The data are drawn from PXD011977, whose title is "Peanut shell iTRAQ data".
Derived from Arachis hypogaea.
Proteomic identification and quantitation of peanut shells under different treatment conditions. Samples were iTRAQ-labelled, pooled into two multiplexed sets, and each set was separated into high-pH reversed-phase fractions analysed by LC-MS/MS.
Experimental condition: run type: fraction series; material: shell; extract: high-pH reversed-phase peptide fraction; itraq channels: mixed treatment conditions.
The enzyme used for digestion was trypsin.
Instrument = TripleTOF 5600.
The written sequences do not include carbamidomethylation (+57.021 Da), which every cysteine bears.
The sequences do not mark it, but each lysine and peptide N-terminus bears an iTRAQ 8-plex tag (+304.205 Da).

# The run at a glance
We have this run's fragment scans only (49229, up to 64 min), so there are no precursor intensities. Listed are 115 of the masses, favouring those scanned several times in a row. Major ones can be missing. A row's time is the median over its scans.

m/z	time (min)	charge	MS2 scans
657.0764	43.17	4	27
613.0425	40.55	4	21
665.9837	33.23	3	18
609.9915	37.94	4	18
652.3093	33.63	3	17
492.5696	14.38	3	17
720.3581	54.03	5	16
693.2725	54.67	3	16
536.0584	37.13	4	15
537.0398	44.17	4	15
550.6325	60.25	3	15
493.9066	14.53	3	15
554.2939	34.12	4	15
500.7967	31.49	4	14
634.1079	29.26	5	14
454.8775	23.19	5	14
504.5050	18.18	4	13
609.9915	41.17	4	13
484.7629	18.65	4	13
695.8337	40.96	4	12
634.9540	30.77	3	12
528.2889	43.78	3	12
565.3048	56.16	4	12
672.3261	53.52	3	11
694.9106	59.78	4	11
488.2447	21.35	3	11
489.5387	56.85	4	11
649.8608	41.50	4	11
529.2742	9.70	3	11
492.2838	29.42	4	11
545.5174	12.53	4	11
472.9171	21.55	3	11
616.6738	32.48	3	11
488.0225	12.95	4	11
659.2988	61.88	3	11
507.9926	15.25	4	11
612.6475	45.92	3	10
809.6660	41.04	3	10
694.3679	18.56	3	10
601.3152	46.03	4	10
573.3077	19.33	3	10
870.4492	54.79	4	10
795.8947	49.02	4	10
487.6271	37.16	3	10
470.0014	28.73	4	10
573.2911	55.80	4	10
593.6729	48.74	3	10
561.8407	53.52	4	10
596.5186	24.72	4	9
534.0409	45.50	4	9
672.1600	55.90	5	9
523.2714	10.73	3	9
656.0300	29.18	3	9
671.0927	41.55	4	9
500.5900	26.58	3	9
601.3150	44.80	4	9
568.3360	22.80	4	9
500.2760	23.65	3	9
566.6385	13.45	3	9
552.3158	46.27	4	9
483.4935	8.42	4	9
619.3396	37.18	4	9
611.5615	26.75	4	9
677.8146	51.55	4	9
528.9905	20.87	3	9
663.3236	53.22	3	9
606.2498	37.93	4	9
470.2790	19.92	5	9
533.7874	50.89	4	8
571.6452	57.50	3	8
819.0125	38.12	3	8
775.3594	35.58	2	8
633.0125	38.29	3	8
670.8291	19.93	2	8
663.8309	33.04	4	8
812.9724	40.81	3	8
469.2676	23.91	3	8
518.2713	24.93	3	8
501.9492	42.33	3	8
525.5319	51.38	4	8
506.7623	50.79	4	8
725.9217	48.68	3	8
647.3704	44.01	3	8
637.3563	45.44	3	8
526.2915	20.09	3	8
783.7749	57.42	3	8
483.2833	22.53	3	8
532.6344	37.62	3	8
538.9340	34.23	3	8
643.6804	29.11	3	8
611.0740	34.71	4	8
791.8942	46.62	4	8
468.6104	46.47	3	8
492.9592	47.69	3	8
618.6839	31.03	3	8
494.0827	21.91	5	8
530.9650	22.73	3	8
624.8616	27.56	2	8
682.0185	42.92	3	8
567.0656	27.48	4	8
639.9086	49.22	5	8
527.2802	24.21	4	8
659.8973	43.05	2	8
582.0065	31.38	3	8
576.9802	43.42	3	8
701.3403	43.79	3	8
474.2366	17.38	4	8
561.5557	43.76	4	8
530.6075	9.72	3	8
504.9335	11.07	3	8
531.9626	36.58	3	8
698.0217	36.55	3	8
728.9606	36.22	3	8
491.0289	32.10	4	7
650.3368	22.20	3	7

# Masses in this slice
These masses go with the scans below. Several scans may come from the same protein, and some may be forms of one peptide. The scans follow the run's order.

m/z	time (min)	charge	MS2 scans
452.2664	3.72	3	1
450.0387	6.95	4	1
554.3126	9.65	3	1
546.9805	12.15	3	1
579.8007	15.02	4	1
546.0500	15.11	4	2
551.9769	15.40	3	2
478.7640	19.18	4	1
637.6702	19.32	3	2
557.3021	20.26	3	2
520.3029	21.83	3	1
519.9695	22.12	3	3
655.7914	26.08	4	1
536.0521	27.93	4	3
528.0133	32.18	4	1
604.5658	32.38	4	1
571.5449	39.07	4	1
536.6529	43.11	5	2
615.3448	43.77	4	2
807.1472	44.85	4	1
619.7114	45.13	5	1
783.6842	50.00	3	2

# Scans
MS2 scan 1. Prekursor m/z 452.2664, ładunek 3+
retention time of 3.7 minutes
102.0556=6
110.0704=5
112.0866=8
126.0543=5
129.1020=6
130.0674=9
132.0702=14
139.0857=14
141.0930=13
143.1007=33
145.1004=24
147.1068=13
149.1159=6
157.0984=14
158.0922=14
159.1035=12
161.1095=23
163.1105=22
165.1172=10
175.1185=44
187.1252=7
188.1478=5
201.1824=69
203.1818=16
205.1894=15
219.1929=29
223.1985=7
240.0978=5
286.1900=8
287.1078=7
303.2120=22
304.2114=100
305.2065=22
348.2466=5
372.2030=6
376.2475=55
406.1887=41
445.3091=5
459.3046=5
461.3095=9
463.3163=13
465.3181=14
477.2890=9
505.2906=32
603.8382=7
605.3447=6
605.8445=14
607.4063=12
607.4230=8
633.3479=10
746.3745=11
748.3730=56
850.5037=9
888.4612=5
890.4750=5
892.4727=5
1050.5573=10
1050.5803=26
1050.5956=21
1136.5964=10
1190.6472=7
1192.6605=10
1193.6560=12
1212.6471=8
Peptide candidates:
#1 AQ[Deamidated]AGDKR, high
#2 AQAGDKR picked at isotope +1, very low
Either deamidation, or the instrument picked a heavier isotope.
Source protein: 23 kDa subunit of oxygen evolving system of photosystem II (Ahy_A07g035371, A0A445CDV1)
Ions assigned under the best match:
y2²⁺	304.2114
b5	748.3730
b1	376.2475
y1	175.1185
b2	505.2906
whole tag	305.2065
y1-NH3	158.0922
b4	633.3479
a2	477.2890
y5	850.5037
y2	607.4230
immonium R-NH3	112.0866
a4	605.3447

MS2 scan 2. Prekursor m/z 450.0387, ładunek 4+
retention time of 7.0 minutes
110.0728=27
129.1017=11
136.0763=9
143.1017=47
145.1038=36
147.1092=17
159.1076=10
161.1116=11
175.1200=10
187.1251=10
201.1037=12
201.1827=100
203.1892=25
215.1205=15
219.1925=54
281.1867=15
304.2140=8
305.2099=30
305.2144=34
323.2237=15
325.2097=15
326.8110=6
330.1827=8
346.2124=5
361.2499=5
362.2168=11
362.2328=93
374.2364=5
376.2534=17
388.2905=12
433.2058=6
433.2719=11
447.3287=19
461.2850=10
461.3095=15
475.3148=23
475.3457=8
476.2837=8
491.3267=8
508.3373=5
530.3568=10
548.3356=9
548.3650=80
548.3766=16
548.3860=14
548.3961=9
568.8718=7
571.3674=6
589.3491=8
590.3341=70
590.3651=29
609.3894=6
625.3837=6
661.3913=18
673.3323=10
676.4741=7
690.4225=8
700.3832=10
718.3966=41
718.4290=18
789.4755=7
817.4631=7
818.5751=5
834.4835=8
Peptide candidates:
#1 GIDAGVKPK, very high
Source protein: Carboxypeptidase (Ahy_B09g095411, A0A444XDS2)
Ions assigned:
b1	362.2328
b3	590.3341
b5	718.3966
whole tag	305.2099
b2	475.3148
a2	447.3287
b4	661.3913
y8²⁺	718.4290
y2	548.3766
b5-H2O	700.3832
y2-H2O	530.3568
b6	817.4631
a6	789.4755
y5²⁺	568.8718
b7²⁺	625.3837

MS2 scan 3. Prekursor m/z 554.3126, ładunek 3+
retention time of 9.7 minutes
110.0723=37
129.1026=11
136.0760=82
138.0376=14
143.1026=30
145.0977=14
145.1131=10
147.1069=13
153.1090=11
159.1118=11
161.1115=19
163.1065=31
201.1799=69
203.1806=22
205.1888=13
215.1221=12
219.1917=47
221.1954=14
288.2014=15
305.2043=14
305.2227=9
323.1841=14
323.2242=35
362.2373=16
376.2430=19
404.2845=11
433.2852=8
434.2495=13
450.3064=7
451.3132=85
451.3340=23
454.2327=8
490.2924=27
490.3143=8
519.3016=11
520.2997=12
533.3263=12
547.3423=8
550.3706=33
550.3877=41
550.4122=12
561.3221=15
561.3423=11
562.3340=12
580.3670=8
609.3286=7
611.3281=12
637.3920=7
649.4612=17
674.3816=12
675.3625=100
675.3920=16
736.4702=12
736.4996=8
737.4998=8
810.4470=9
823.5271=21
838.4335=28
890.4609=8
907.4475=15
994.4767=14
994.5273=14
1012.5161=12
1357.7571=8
Peptide candidates:
#1 AGGANYSSVVK, very high
Source protein: Perchloric acid soluble translation inhibitor protein (Ahy_A07g031297, B4UWE2)
Ions assigned:
b5	675.3625
y1	451.3132
immonium Y	136.0760
y2	550.3877
b6	838.4335
b3	490.2924
y5	823.5271
b1	376.2430
y3	649.4612
b4	561.3221
b7-H2O	907.4475
b8-H2O	994.4767
b4 13C	562.3340
b8	1012.5161
a6	810.4470
b2	433.2852
y4	736.4996

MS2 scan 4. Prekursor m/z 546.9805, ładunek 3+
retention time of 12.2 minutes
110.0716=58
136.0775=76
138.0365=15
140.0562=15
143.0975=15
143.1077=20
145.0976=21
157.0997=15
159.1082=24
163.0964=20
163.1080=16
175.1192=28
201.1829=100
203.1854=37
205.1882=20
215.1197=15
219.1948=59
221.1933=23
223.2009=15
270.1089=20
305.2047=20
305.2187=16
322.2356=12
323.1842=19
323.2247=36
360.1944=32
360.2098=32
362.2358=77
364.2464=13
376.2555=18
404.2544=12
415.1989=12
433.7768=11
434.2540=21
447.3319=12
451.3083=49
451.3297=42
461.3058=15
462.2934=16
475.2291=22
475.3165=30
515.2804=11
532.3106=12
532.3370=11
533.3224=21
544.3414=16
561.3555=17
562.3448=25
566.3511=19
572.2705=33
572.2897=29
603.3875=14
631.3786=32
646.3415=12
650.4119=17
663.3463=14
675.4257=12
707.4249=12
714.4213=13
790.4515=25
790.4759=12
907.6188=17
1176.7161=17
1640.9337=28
Peptide candidates:
#1 GLSLDAQAQK, very high
Source protein: IQ domain-containing protein (Ahy_A02g005598, A0A445E7C0)
Ions assigned:
b1	362.2358
y1	451.3083
b2	475.3165
b3	562.3448
b5	790.4515
whole tag	305.2047
y2-H2O	561.3555
y3	650.4119
b3-H2O	544.3414
b4	675.4257
a2	447.3319

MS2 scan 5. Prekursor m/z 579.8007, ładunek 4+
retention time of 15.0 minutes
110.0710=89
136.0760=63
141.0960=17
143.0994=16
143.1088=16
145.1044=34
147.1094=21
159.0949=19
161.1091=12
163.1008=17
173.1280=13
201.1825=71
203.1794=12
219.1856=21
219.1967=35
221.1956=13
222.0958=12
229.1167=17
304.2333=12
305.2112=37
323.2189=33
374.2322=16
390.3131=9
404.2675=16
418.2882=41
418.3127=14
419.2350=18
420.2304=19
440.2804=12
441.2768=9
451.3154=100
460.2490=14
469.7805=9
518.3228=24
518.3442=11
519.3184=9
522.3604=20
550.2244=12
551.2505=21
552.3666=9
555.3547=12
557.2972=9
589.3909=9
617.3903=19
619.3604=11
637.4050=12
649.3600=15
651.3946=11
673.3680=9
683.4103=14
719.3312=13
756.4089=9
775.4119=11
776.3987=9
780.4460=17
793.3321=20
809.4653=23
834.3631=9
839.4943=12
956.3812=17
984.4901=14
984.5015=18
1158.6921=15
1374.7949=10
Peptide candidates:
#1 LHQGEDWHSIGDSVK, very high
Source protein: a variant or close relative of Bet v I/Major latex protein domain-containing protein (Ahy_A08g040421, A0A445BZ50)
Ions assigned:
y1	451.3154
immonium H	110.0710
b1	418.2882
whole tag	305.2112
y5	809.4653
b6	984.5015
b3	683.4103
b2	555.3547
y3	637.4050

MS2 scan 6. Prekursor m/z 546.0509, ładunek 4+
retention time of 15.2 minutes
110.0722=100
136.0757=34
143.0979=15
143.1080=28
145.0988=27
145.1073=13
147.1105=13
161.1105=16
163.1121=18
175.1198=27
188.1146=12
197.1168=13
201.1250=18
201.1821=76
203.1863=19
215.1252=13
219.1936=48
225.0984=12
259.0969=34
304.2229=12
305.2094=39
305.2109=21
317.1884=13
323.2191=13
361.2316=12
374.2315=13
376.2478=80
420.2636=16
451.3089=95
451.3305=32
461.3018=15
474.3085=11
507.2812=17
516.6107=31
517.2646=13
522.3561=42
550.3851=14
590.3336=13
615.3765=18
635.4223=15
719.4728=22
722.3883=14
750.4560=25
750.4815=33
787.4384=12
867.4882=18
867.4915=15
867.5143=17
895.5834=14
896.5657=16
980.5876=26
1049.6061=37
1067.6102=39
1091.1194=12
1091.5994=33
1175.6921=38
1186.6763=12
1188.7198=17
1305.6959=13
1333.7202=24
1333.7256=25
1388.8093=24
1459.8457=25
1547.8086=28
Peptide candidates:
#1 AMTNAAEHRPVILINAR, very high
Source protein: adenylate kinase (Ahy_B03g066258, A0A445A3I9)
Ions assigned:
immonium H	110.0722
b1	376.2478
y1	175.1198
y13	1459.8457
y12	1388.8093
whole tag	305.2109
b2	507.2812
y10	1188.7198
y8	895.5834
b4	722.3883
b3-H2O	590.3336
p²⁺	1091.1194
y14²⁺	787.4384

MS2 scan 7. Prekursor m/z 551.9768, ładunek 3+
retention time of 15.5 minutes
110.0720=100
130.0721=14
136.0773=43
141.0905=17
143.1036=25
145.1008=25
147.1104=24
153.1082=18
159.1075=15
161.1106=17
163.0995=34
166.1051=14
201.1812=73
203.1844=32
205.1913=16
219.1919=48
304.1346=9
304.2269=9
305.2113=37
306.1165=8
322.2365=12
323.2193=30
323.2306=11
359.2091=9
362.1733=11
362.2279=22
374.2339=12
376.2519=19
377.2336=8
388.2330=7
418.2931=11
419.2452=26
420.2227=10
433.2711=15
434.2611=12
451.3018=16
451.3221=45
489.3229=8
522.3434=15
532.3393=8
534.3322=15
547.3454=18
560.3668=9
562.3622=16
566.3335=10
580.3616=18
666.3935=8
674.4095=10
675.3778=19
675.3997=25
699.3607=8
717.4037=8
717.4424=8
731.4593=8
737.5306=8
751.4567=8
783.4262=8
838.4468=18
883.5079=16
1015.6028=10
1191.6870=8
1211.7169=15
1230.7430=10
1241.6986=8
Peptide candidates:
#1 ALADYVHEK, high
Source protein: Alpha-galactosidase (Ahy_A10g048738, A0A445B5X3)
Ions assigned:
immonium H	110.0720
y1	451.3221
immonium Y	136.0773
whole tag	305.2113
b4	675.3997
b1	376.2519
b5	838.4468
y2	580.3616
y2-H2O	562.3622
b3	560.3668
y3²⁺	359.2091
b2	489.3229
y3	717.4037

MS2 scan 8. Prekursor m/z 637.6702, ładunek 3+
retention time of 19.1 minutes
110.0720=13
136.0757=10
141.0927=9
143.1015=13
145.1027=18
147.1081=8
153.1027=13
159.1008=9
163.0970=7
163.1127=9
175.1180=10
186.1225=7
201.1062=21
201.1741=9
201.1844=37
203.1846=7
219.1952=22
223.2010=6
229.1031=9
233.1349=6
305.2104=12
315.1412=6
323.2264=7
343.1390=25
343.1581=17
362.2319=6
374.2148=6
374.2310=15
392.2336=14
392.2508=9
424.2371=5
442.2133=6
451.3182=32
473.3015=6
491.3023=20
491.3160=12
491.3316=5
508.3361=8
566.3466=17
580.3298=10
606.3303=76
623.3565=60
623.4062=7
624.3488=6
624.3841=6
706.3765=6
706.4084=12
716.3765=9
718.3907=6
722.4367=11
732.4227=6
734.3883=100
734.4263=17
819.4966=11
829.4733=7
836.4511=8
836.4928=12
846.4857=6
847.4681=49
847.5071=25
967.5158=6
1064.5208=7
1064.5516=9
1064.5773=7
Peptide candidates:
#1 SVDQLPMNVGDK, very high
Source protein: beta-glucosidase (Ahy_B07g088346, A0A444YE88)
Ions assigned:
b4	734.3883
b3	606.3303
y3	623.3565
b5	847.4681
y1	451.3182
int(PMN)	343.1390
int(PM-CO)	201.1062
int(VDQ)	343.1581
y2	566.3466
y5	836.4928
whole tag	305.2104
a4	706.4084
b2	491.3160
a5	819.4966
y4	722.4367
y8-H2O²⁺	580.3298
b1	392.2508
int(PM)	229.1031
b4-H2O	716.3765
y7	1064.5773
b5-H2O	829.4733
int(PMNV)	442.2133
b2-H2O	473.3015
y6	967.5158

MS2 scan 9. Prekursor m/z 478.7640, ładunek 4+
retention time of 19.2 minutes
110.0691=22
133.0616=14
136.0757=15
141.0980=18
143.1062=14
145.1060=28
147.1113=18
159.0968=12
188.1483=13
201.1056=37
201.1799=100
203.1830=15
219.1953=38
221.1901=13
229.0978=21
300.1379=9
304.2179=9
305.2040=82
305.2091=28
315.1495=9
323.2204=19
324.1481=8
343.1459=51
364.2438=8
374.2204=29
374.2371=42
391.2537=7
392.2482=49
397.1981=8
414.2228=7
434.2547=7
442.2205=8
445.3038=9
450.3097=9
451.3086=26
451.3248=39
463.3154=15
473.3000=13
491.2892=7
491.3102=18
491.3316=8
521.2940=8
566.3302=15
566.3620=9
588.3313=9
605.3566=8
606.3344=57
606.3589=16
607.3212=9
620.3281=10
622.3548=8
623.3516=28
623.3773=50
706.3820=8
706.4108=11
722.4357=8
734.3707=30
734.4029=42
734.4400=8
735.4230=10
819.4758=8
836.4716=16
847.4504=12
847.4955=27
Peptide candidates:
#1 SVDQLPMNVGDK picked at isotope +1, high
Source protein: beta-glucosidase (Ahy_B07g088346, A0A444YE88)
Ions assigned:
b3	606.3344
int(PMN)	343.1459
y3	623.3773
b1	392.2482
b4	734.4029
y1	451.3248
whole tag	305.2091
b5	847.4955
b2	491.3102
y3-H2O 13C	606.3589
y5	836.4716
y2	566.3302
a2	463.3154
b2-H2O	473.3000
a4	706.4108
b3-H2O	588.3313
y4	722.4357
a1	364.2438
y3-H2O	605.3566
int(PMNV)	442.2205
y5-NH3	819.4758

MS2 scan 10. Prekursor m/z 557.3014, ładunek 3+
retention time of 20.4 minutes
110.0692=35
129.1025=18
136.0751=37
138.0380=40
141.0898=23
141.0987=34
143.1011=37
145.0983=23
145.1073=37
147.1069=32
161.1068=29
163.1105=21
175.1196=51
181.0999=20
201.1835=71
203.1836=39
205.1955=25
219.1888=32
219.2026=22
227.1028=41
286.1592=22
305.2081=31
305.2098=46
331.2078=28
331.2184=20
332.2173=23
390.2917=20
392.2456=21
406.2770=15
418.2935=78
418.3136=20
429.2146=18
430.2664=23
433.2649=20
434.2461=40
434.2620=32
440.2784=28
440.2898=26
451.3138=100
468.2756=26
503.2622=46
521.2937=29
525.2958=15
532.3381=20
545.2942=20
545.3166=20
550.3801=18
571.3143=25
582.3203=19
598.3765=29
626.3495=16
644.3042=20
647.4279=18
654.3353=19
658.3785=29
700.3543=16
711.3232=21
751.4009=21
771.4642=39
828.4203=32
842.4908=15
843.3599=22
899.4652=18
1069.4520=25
Peptide candidates:
#1 EHEQALIDAIAR, very high
Source protein: ENT domain-containing protein (Ahy_A07g035996, A0A445CEY9)
Ions assigned:
y1	175.1196
whole tag	305.2098
y7	771.4642
immonium H	110.0692
b1	434.2620
b4	828.4203
y6	658.3785
b2	571.3143
y4	430.2664
b2²⁺	286.1592
y5	545.2942
b5	899.4652
b3	700.3543
y8	842.4908

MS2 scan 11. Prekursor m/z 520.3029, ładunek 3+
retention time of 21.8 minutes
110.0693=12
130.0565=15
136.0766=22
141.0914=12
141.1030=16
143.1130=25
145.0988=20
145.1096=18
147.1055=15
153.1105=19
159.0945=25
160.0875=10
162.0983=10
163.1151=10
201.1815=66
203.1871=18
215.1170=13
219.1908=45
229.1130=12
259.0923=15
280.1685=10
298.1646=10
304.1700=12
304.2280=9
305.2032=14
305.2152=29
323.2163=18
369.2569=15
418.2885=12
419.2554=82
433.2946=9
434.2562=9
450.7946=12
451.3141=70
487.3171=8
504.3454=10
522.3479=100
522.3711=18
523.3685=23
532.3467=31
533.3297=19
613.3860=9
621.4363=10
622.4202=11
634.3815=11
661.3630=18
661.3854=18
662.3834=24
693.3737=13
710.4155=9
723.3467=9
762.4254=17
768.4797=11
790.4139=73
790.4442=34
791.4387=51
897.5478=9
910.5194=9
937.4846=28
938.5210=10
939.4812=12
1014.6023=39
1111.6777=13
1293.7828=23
Peptide candidates:
#1 NIEEFVAK picked at isotope +1, very high
Source protein: Glycosyltransferase (Ahy_B10g105720, A0A444X8N1)
Ions assigned:
y2	522.3479
b1	419.2554
b4	790.4139
y1	451.3141
b2	532.3467
whole tag	305.2152
b5	937.4846
b3 13C	662.3834
b3	661.3854
a4	762.4254
y4	768.4797
y3	621.4363
a2	504.3454
y5	897.5478

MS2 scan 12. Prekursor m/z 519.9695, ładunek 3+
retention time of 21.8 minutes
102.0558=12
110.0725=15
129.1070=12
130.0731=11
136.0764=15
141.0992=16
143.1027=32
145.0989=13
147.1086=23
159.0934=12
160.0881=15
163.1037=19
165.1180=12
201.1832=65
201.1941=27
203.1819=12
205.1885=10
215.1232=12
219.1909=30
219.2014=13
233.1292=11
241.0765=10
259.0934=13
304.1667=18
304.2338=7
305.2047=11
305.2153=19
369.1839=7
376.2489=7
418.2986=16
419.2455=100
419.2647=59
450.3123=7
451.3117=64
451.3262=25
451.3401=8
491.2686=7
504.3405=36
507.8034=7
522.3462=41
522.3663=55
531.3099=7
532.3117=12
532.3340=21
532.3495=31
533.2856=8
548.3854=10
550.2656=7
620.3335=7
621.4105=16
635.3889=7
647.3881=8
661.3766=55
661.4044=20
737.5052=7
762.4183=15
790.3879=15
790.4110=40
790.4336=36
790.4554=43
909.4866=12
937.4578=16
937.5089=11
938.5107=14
Peptide candidates:
#1 NIEEFVAK, very high
Source protein: Glycosyltransferase (Ahy_B10g105720, A0A444X8N1)
Ions assigned:
y1	451.3117
b1	419.2647
b3	661.3766
y2	522.3462
b4	790.4336
a2	504.3405
b2	532.3340
y3	621.4105
a4	762.4183
immonium E	102.0558
a5	909.4866
b5	937.5089
whole tag	305.2047
y4-NH3²⁺	376.2489

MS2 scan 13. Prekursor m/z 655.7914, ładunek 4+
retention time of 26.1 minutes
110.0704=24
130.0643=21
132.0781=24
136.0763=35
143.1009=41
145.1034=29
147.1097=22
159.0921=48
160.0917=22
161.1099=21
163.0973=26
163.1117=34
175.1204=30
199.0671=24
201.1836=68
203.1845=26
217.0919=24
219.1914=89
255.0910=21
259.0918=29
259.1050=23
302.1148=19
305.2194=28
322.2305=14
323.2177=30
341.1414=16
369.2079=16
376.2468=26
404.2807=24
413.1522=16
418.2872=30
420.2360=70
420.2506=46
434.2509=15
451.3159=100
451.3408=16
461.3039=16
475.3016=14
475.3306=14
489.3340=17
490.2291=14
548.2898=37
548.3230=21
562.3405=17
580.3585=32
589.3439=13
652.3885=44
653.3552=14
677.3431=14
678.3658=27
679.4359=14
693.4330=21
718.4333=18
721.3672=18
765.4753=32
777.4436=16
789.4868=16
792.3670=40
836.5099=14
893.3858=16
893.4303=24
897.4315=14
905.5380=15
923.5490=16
Peptide candidates:
#1 DQEDTMEDWDQETLEK, very high
Source protein: C3H1-type domain-containing protein (Ahy_A06g025934, A0A444YNC3)
Ions assigned:
y1	451.3159
b1	420.2360
immonium W	159.0921
b4	792.3670
b2	548.2898
y2	580.3585
b5	893.4303
y3	693.4330
y2-H2O	562.3405
y4-NH3	777.4436
y5	923.5490
y5-H2O	905.5380
b3	677.3431

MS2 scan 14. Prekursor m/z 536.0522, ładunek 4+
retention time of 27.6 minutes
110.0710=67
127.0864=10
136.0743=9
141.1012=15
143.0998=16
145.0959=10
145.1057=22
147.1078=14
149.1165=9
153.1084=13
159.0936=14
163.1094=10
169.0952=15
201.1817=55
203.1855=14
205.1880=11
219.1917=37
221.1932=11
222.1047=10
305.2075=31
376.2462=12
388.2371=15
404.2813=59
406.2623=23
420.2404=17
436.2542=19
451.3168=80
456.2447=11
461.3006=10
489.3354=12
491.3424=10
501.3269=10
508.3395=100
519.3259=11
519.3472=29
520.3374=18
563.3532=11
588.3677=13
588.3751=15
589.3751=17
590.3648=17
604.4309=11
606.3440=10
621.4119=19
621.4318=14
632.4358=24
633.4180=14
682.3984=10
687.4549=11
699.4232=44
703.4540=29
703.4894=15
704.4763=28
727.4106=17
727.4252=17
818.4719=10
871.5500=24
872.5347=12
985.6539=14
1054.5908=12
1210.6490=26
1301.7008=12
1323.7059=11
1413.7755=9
Peptide candidates:
#1 VWHIGPTDLMVHK, very high
Source protein: Uncharacterized protein (Ahy_A09g045256, A0A445BLY8)
Ions assigned:
y1	451.3168
immonium H	110.0710
b1	404.2813
a3	699.4232
whole tag	305.2075
b8	1210.6490
b3	727.4252
b2	590.3648
y2	588.3751
immonium W	159.0936
y9	1301.7008
y3	687.4549
b9	1323.7059
y4	818.4719

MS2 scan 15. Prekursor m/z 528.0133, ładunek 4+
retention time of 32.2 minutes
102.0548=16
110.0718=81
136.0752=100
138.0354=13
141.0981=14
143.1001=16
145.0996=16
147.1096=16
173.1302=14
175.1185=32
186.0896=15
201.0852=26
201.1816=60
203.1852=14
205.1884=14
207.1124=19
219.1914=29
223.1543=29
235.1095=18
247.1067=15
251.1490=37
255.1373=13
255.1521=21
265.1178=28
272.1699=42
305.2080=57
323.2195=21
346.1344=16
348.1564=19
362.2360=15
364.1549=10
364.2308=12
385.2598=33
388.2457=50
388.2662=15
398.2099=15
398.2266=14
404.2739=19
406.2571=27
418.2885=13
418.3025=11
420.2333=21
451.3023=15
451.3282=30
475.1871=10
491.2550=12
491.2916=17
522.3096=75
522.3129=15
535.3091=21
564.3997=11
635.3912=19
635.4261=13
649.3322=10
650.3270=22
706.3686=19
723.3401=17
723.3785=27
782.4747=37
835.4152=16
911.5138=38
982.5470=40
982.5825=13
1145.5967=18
Peptide candidates:
#1 TEDGQEYAEFLHLPR, very high
Source protein: Dynamin-related protein 1C (Ahy_B03g062456, A0A444ZU90)
Ions assigned:
immonium Y	136.0752
immonium H	110.0718
whole tag	305.2080
y2	272.1699
y8	982.5470
y7	911.5138
y6	782.4747
y3	385.2598
y1	175.1185
b1	406.2571
b3	650.3270
b2	535.3091
y2-NH3	255.1521
y5	635.3912
int(AEF)	348.1564
y9	1145.5967
b5	835.4152
immonium E	102.0548
int(EYA-H2O)	346.1344
y4	522.3129
int(LHL)	364.2308
int(EYA)	364.1549

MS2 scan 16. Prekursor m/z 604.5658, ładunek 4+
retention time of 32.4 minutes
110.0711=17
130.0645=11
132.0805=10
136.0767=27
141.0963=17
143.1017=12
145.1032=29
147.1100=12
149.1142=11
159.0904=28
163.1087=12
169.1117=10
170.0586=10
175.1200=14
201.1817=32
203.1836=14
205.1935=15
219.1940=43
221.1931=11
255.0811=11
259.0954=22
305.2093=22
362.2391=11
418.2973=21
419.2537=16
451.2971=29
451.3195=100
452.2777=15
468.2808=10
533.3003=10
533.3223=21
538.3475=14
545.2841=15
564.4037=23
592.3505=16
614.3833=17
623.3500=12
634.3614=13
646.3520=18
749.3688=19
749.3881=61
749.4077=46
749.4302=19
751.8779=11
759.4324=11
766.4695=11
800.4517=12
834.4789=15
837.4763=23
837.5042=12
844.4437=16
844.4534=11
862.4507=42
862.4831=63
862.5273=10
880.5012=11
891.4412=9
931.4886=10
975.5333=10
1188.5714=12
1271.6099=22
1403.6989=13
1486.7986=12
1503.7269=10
Peptide candidates:
#1 SSLHDSWATNVIWYK, high
Source protein: NAD(P)-binding domain-containing protein (Ahy_B10g104655, A0A444X673)
Ions assigned:
y1	451.3195
a2	451.2971
immonium W	159.0904
immonium Y	136.0767
whole tag	305.2093
b9-H2O	1271.6099
y13³⁺	646.3520
y2	614.3833
immonium H	110.0711
b5	844.4437
b3	592.3505
b10	1403.6989
b8	1188.5714
y3	800.4517
b11²⁺	751.8779
b6	931.4886

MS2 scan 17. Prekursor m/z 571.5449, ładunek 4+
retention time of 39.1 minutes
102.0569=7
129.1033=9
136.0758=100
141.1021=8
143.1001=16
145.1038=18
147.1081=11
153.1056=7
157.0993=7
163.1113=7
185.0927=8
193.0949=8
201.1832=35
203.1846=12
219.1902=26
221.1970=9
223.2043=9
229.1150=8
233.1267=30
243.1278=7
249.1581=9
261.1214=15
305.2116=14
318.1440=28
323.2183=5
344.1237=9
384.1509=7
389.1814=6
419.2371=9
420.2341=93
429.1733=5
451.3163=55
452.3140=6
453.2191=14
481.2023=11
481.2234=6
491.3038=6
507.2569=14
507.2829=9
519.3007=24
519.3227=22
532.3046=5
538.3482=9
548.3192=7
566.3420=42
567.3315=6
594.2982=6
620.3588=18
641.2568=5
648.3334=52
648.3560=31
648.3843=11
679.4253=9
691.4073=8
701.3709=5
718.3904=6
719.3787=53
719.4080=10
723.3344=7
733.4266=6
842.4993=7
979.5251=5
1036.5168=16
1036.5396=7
Peptide candidates:
#1 DVEAPYGYIEYLDK, very high
Source protein: Bet v I/Major latex protein domain-containing protein (Ahy_A08g040421, A0A445BZ50)
Ions assigned:
immonium Y	136.0758
b1	420.2341
y1	451.3163
b4	719.3787
y2	566.3420
b3	648.3560
int(PY-CO)	233.1267
int(PYG)	318.1440
b2	519.3007
a3	620.3588
b7	1036.5168
int(PY)	261.1214
whole tag	305.2116
int(PYGY)	481.2023
y3	679.4253
int(VE)	229.1150
int(PYGYIE)	723.3344
y4	842.4993
immonium E	102.0569
int(IE)	243.1278
int(YGY)	384.1509
y2-H2O	548.3192
a2	491.3038
y1 13C	452.3140
int(APYG)	389.1814
b4-H2O	701.3709
b6	979.5251

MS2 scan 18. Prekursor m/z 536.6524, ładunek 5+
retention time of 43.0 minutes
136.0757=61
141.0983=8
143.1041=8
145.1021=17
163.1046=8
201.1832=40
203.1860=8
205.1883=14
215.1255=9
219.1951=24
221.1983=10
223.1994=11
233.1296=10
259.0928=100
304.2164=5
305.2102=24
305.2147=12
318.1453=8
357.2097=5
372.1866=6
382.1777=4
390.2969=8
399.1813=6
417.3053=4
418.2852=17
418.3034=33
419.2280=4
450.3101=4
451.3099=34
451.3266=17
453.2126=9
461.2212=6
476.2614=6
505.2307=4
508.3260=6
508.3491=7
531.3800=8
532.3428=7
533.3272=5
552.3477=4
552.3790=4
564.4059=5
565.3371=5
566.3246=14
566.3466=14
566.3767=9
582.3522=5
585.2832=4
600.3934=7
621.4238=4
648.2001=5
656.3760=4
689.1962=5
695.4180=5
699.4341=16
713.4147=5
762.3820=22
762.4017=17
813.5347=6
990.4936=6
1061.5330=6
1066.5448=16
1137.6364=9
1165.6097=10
Peptide candidates:
#1 INDDVEAPYGYMEYFDK picked at isotope +2, high
Source protein: a variant or close relative of Bet v I/Major latex protein domain-containing protein (Ahy_A08g040421, A0A445BZ50)
Ions assigned:
immonium Y	136.0757
y1	451.3099
b1	418.3034
b4	762.4017
y2	566.3466
whole tag	305.2147
a1	390.2969
int(PYG)	318.1453
b2	532.3428
b7	1061.5330
b6	990.4936
y3	713.4147
y3-H2O	695.4180
y3²⁺	357.2097

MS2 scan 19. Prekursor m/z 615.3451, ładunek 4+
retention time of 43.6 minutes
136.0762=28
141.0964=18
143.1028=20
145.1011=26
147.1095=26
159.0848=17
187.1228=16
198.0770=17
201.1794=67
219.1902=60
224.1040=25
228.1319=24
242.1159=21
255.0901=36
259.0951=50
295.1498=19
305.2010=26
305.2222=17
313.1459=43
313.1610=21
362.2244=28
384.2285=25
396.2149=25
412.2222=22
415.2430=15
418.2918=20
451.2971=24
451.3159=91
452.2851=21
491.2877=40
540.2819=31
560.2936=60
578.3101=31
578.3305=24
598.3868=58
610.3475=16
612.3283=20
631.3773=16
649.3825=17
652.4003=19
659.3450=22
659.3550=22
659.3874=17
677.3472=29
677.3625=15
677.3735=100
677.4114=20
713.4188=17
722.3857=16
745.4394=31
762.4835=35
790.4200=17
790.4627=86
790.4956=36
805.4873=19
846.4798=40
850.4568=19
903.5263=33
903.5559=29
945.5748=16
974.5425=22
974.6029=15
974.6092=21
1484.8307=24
Peptide candidates:
#1 GESVILAPGSAVQVTFFK, very high
Source protein: Stress-response A/B barrel domain-containing protein (Ahy_Scaffold9g108589, A0A444WMW8)
Ions assigned:
b4	677.3735
y1	451.3159
b5	790.4627
b3-H2O	560.2936
y2	598.3868
int(APGS)	313.1459
b2	491.2877
y4	846.4798
b3	578.3101
int(PGSAVQ)	540.2819
y3	745.4394
b6	903.5559
b1	362.2244
int(PGS-H2O)	224.1040
y11	1484.8307
y7-NH3²⁺	578.3305
int(PGSAV)	412.2222
b4-H2O	659.3550
int(PGS)	242.1159
a4	649.3825
y5	945.5748
b7	974.6029
y4-NH3²⁺	415.2430

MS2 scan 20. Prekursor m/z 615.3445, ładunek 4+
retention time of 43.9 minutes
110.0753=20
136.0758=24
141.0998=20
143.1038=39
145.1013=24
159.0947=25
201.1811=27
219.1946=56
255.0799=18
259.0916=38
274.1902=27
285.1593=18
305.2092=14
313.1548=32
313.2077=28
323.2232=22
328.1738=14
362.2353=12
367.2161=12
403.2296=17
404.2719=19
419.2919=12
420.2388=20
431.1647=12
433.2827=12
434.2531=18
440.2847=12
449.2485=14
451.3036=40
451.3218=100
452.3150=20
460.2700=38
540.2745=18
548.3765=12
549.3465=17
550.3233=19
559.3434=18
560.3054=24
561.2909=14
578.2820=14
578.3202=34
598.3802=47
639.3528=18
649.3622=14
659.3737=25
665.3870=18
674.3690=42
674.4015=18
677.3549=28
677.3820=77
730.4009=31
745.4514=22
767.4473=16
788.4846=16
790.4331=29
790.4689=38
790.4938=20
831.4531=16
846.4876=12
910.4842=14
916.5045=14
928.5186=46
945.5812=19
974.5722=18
Same precursor as scan 19 and at about the same time. Recurring here: scan 19's b3, b4, b5, y1, y2, y3, y4 and y5.
Peptide candidates:
#1 GESVILAPGSAVQVTFFK, very high
Source protein: Stress-response A/B barrel domain-containing protein (Ahy_Scaffold9g108589, A0A444WMW8)
Ions assigned:
y1	451.3218
b4	677.3820
y2	598.3802
y5-NH3	928.5186
b5	790.4689
b3	578.3202
int(APGS)	313.1548
b4-H2O	659.3737
b3-H2O	560.3054
y3	745.4514
a3	550.3233
y5	945.5812
int(PGSAVQ)	540.2745
b7	974.5722
whole tag	305.2092
y4	846.4876
b1	362.2353

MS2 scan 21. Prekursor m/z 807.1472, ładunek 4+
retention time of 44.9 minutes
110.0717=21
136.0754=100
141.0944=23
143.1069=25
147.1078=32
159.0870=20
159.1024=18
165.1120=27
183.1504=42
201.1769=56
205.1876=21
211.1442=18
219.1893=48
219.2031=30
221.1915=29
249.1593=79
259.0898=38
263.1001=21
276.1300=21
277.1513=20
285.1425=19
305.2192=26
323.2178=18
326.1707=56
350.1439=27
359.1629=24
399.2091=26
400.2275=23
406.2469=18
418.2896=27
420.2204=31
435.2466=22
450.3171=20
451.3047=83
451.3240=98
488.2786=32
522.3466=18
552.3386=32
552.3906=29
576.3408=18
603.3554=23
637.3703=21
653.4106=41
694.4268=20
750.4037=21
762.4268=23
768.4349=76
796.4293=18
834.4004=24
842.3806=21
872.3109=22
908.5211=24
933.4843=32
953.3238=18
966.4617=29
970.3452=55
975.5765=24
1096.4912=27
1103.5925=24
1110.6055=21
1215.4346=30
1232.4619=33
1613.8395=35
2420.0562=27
Peptide candidates: no peptide assigned

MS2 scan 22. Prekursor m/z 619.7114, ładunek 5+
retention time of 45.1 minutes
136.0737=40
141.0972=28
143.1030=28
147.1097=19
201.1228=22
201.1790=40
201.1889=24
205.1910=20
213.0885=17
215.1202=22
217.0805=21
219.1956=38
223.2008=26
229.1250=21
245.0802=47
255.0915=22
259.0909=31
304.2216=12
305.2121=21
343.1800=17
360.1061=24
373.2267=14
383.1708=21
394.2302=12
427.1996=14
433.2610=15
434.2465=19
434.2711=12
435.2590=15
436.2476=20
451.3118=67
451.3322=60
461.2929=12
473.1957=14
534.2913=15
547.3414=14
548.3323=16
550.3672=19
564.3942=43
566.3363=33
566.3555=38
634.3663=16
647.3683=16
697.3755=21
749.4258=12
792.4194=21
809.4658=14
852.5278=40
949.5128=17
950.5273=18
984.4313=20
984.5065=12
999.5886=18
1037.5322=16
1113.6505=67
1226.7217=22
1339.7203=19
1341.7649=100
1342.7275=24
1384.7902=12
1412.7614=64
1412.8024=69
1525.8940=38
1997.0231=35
Peptide candidates:
#1 KDFNIDALLDEDLGDDMDK, very high
Source protein: a variant or close relative of CRAL-TRIO domain-containing protein (Ahy_B03g067310, A0A445A6E5)
Ions assigned:
b6	1341.7649
b7	1412.8024
b4	1113.6505
y1	451.3118
b2	852.5278
b8	1525.8940
y2	566.3363
b5	1226.7217
y3	697.3755
whole tag	305.2121
y6	984.4313
b3	999.5886
y2-H2O	548.3323
a7	1384.7902
y1-NH3	434.2711

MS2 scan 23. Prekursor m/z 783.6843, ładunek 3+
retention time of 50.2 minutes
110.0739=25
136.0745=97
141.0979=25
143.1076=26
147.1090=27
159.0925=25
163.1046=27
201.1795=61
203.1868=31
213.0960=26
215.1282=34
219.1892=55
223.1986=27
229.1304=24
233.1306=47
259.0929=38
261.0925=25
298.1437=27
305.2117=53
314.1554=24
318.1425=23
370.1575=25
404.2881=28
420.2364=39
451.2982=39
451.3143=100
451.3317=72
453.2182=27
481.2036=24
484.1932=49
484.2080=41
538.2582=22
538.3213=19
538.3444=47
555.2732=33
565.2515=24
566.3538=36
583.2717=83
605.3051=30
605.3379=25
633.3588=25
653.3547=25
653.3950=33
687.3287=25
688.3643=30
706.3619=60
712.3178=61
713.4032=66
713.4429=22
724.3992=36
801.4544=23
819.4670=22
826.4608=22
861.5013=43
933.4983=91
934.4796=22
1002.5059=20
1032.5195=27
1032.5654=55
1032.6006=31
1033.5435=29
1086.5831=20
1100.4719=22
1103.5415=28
Peptide candidates: unknown

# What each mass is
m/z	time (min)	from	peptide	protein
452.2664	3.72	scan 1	AQ[Deamidated]AGDKR	23 kDa subunit of oxygen evolving system of photosystem II (A0A445CDV1)
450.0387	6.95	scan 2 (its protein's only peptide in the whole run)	GIDAGVKPK	Carboxypeptidase (A0A444XDS2) (rests on one peptide)
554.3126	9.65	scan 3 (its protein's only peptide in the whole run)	AGGANYSSVVK	Perchloric acid soluble translation inhibitor protein (B4UWE2) (rests on one peptide)
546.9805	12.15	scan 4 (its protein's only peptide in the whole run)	GLSLDAQAQK	IQ domain-containing protein (A0A445E7C0) (rests on one peptide)
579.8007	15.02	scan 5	LHQGEDWHSIGDSVK	a variant or close relative of Bet v I/Major latex protein domain-containing protein (A0A445BZ50)
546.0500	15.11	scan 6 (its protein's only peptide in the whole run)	AMTNAAEHRPVILINAR	adenylate kinase (A0A445A3I9) (rests on one peptide)
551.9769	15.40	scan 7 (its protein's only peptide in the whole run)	ALADYVHEK	Alpha-galactosidase (A0A445B5X3) (rests on one peptide)
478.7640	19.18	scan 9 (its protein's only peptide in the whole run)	SVDQLPMNVGDK picked at isotope +1	beta-glucosidase (A0A444YE88) (rests on one peptide)
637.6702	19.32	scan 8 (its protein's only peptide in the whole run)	SVDQLPMNVGDK	beta-glucosidase (A0A444YE88) (rests on one peptide)
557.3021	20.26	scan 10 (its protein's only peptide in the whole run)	EHEQALIDAIAR	ENT domain-containing protein (A0A445CEY9) (rests on one peptide)
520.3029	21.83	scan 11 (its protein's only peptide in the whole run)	NIEEFVAK picked at isotope +1	Glycosyltransferase (A0A444X8N1) (rests on one peptide)
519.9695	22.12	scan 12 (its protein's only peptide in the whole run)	NIEEFVAK	Glycosyltransferase (A0A444X8N1) (rests on one peptide)
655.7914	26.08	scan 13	DQEDTMEDWDQETLEK	C3H1-type domain-containing protein (A0A444YNC3)
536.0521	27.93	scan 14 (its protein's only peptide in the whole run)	VWHIGPTDLMVHK	Uncharacterized protein (A0A445BLY8) (rests on one peptide)
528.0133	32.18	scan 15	TEDGQEYAEFLHLPR	Dynamin-related protein 1C (A0A444ZU90)
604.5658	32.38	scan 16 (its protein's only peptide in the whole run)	SSLHDSWATNVIWYK	NAD(P)-binding domain-containing protein (A0A444X673) (rests on one peptide)
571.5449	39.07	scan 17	DVEAPYGYIEYLDK	Bet v I/Major latex protein domain-containing protein (A0A445BZ50)
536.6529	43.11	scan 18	INDDVEAPYGYMEYFDK picked at isotope +2	a variant or close relative of Bet v I/Major latex protein domain-containing protein (A0A445BZ50)
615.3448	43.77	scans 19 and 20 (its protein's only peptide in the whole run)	GESVILAPGSAVQVTFFK	Stress-response A/B barrel domain-containing protein (A0A444WMW8) (rests on one peptide)
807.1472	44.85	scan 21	unknown	-
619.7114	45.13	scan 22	KDFNIDALLDEDLGDDMDK	a variant or close relative of CRAL-TRIO domain-containing protein (A0A445A6E5)
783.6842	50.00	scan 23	unknown	-

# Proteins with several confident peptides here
- Scans 5, 17 and 18: 3 peptides of Bet v I/Major latex protein domain-containing protein (Ahy_A08g040421, A0A445BZ50) or of its close relatives.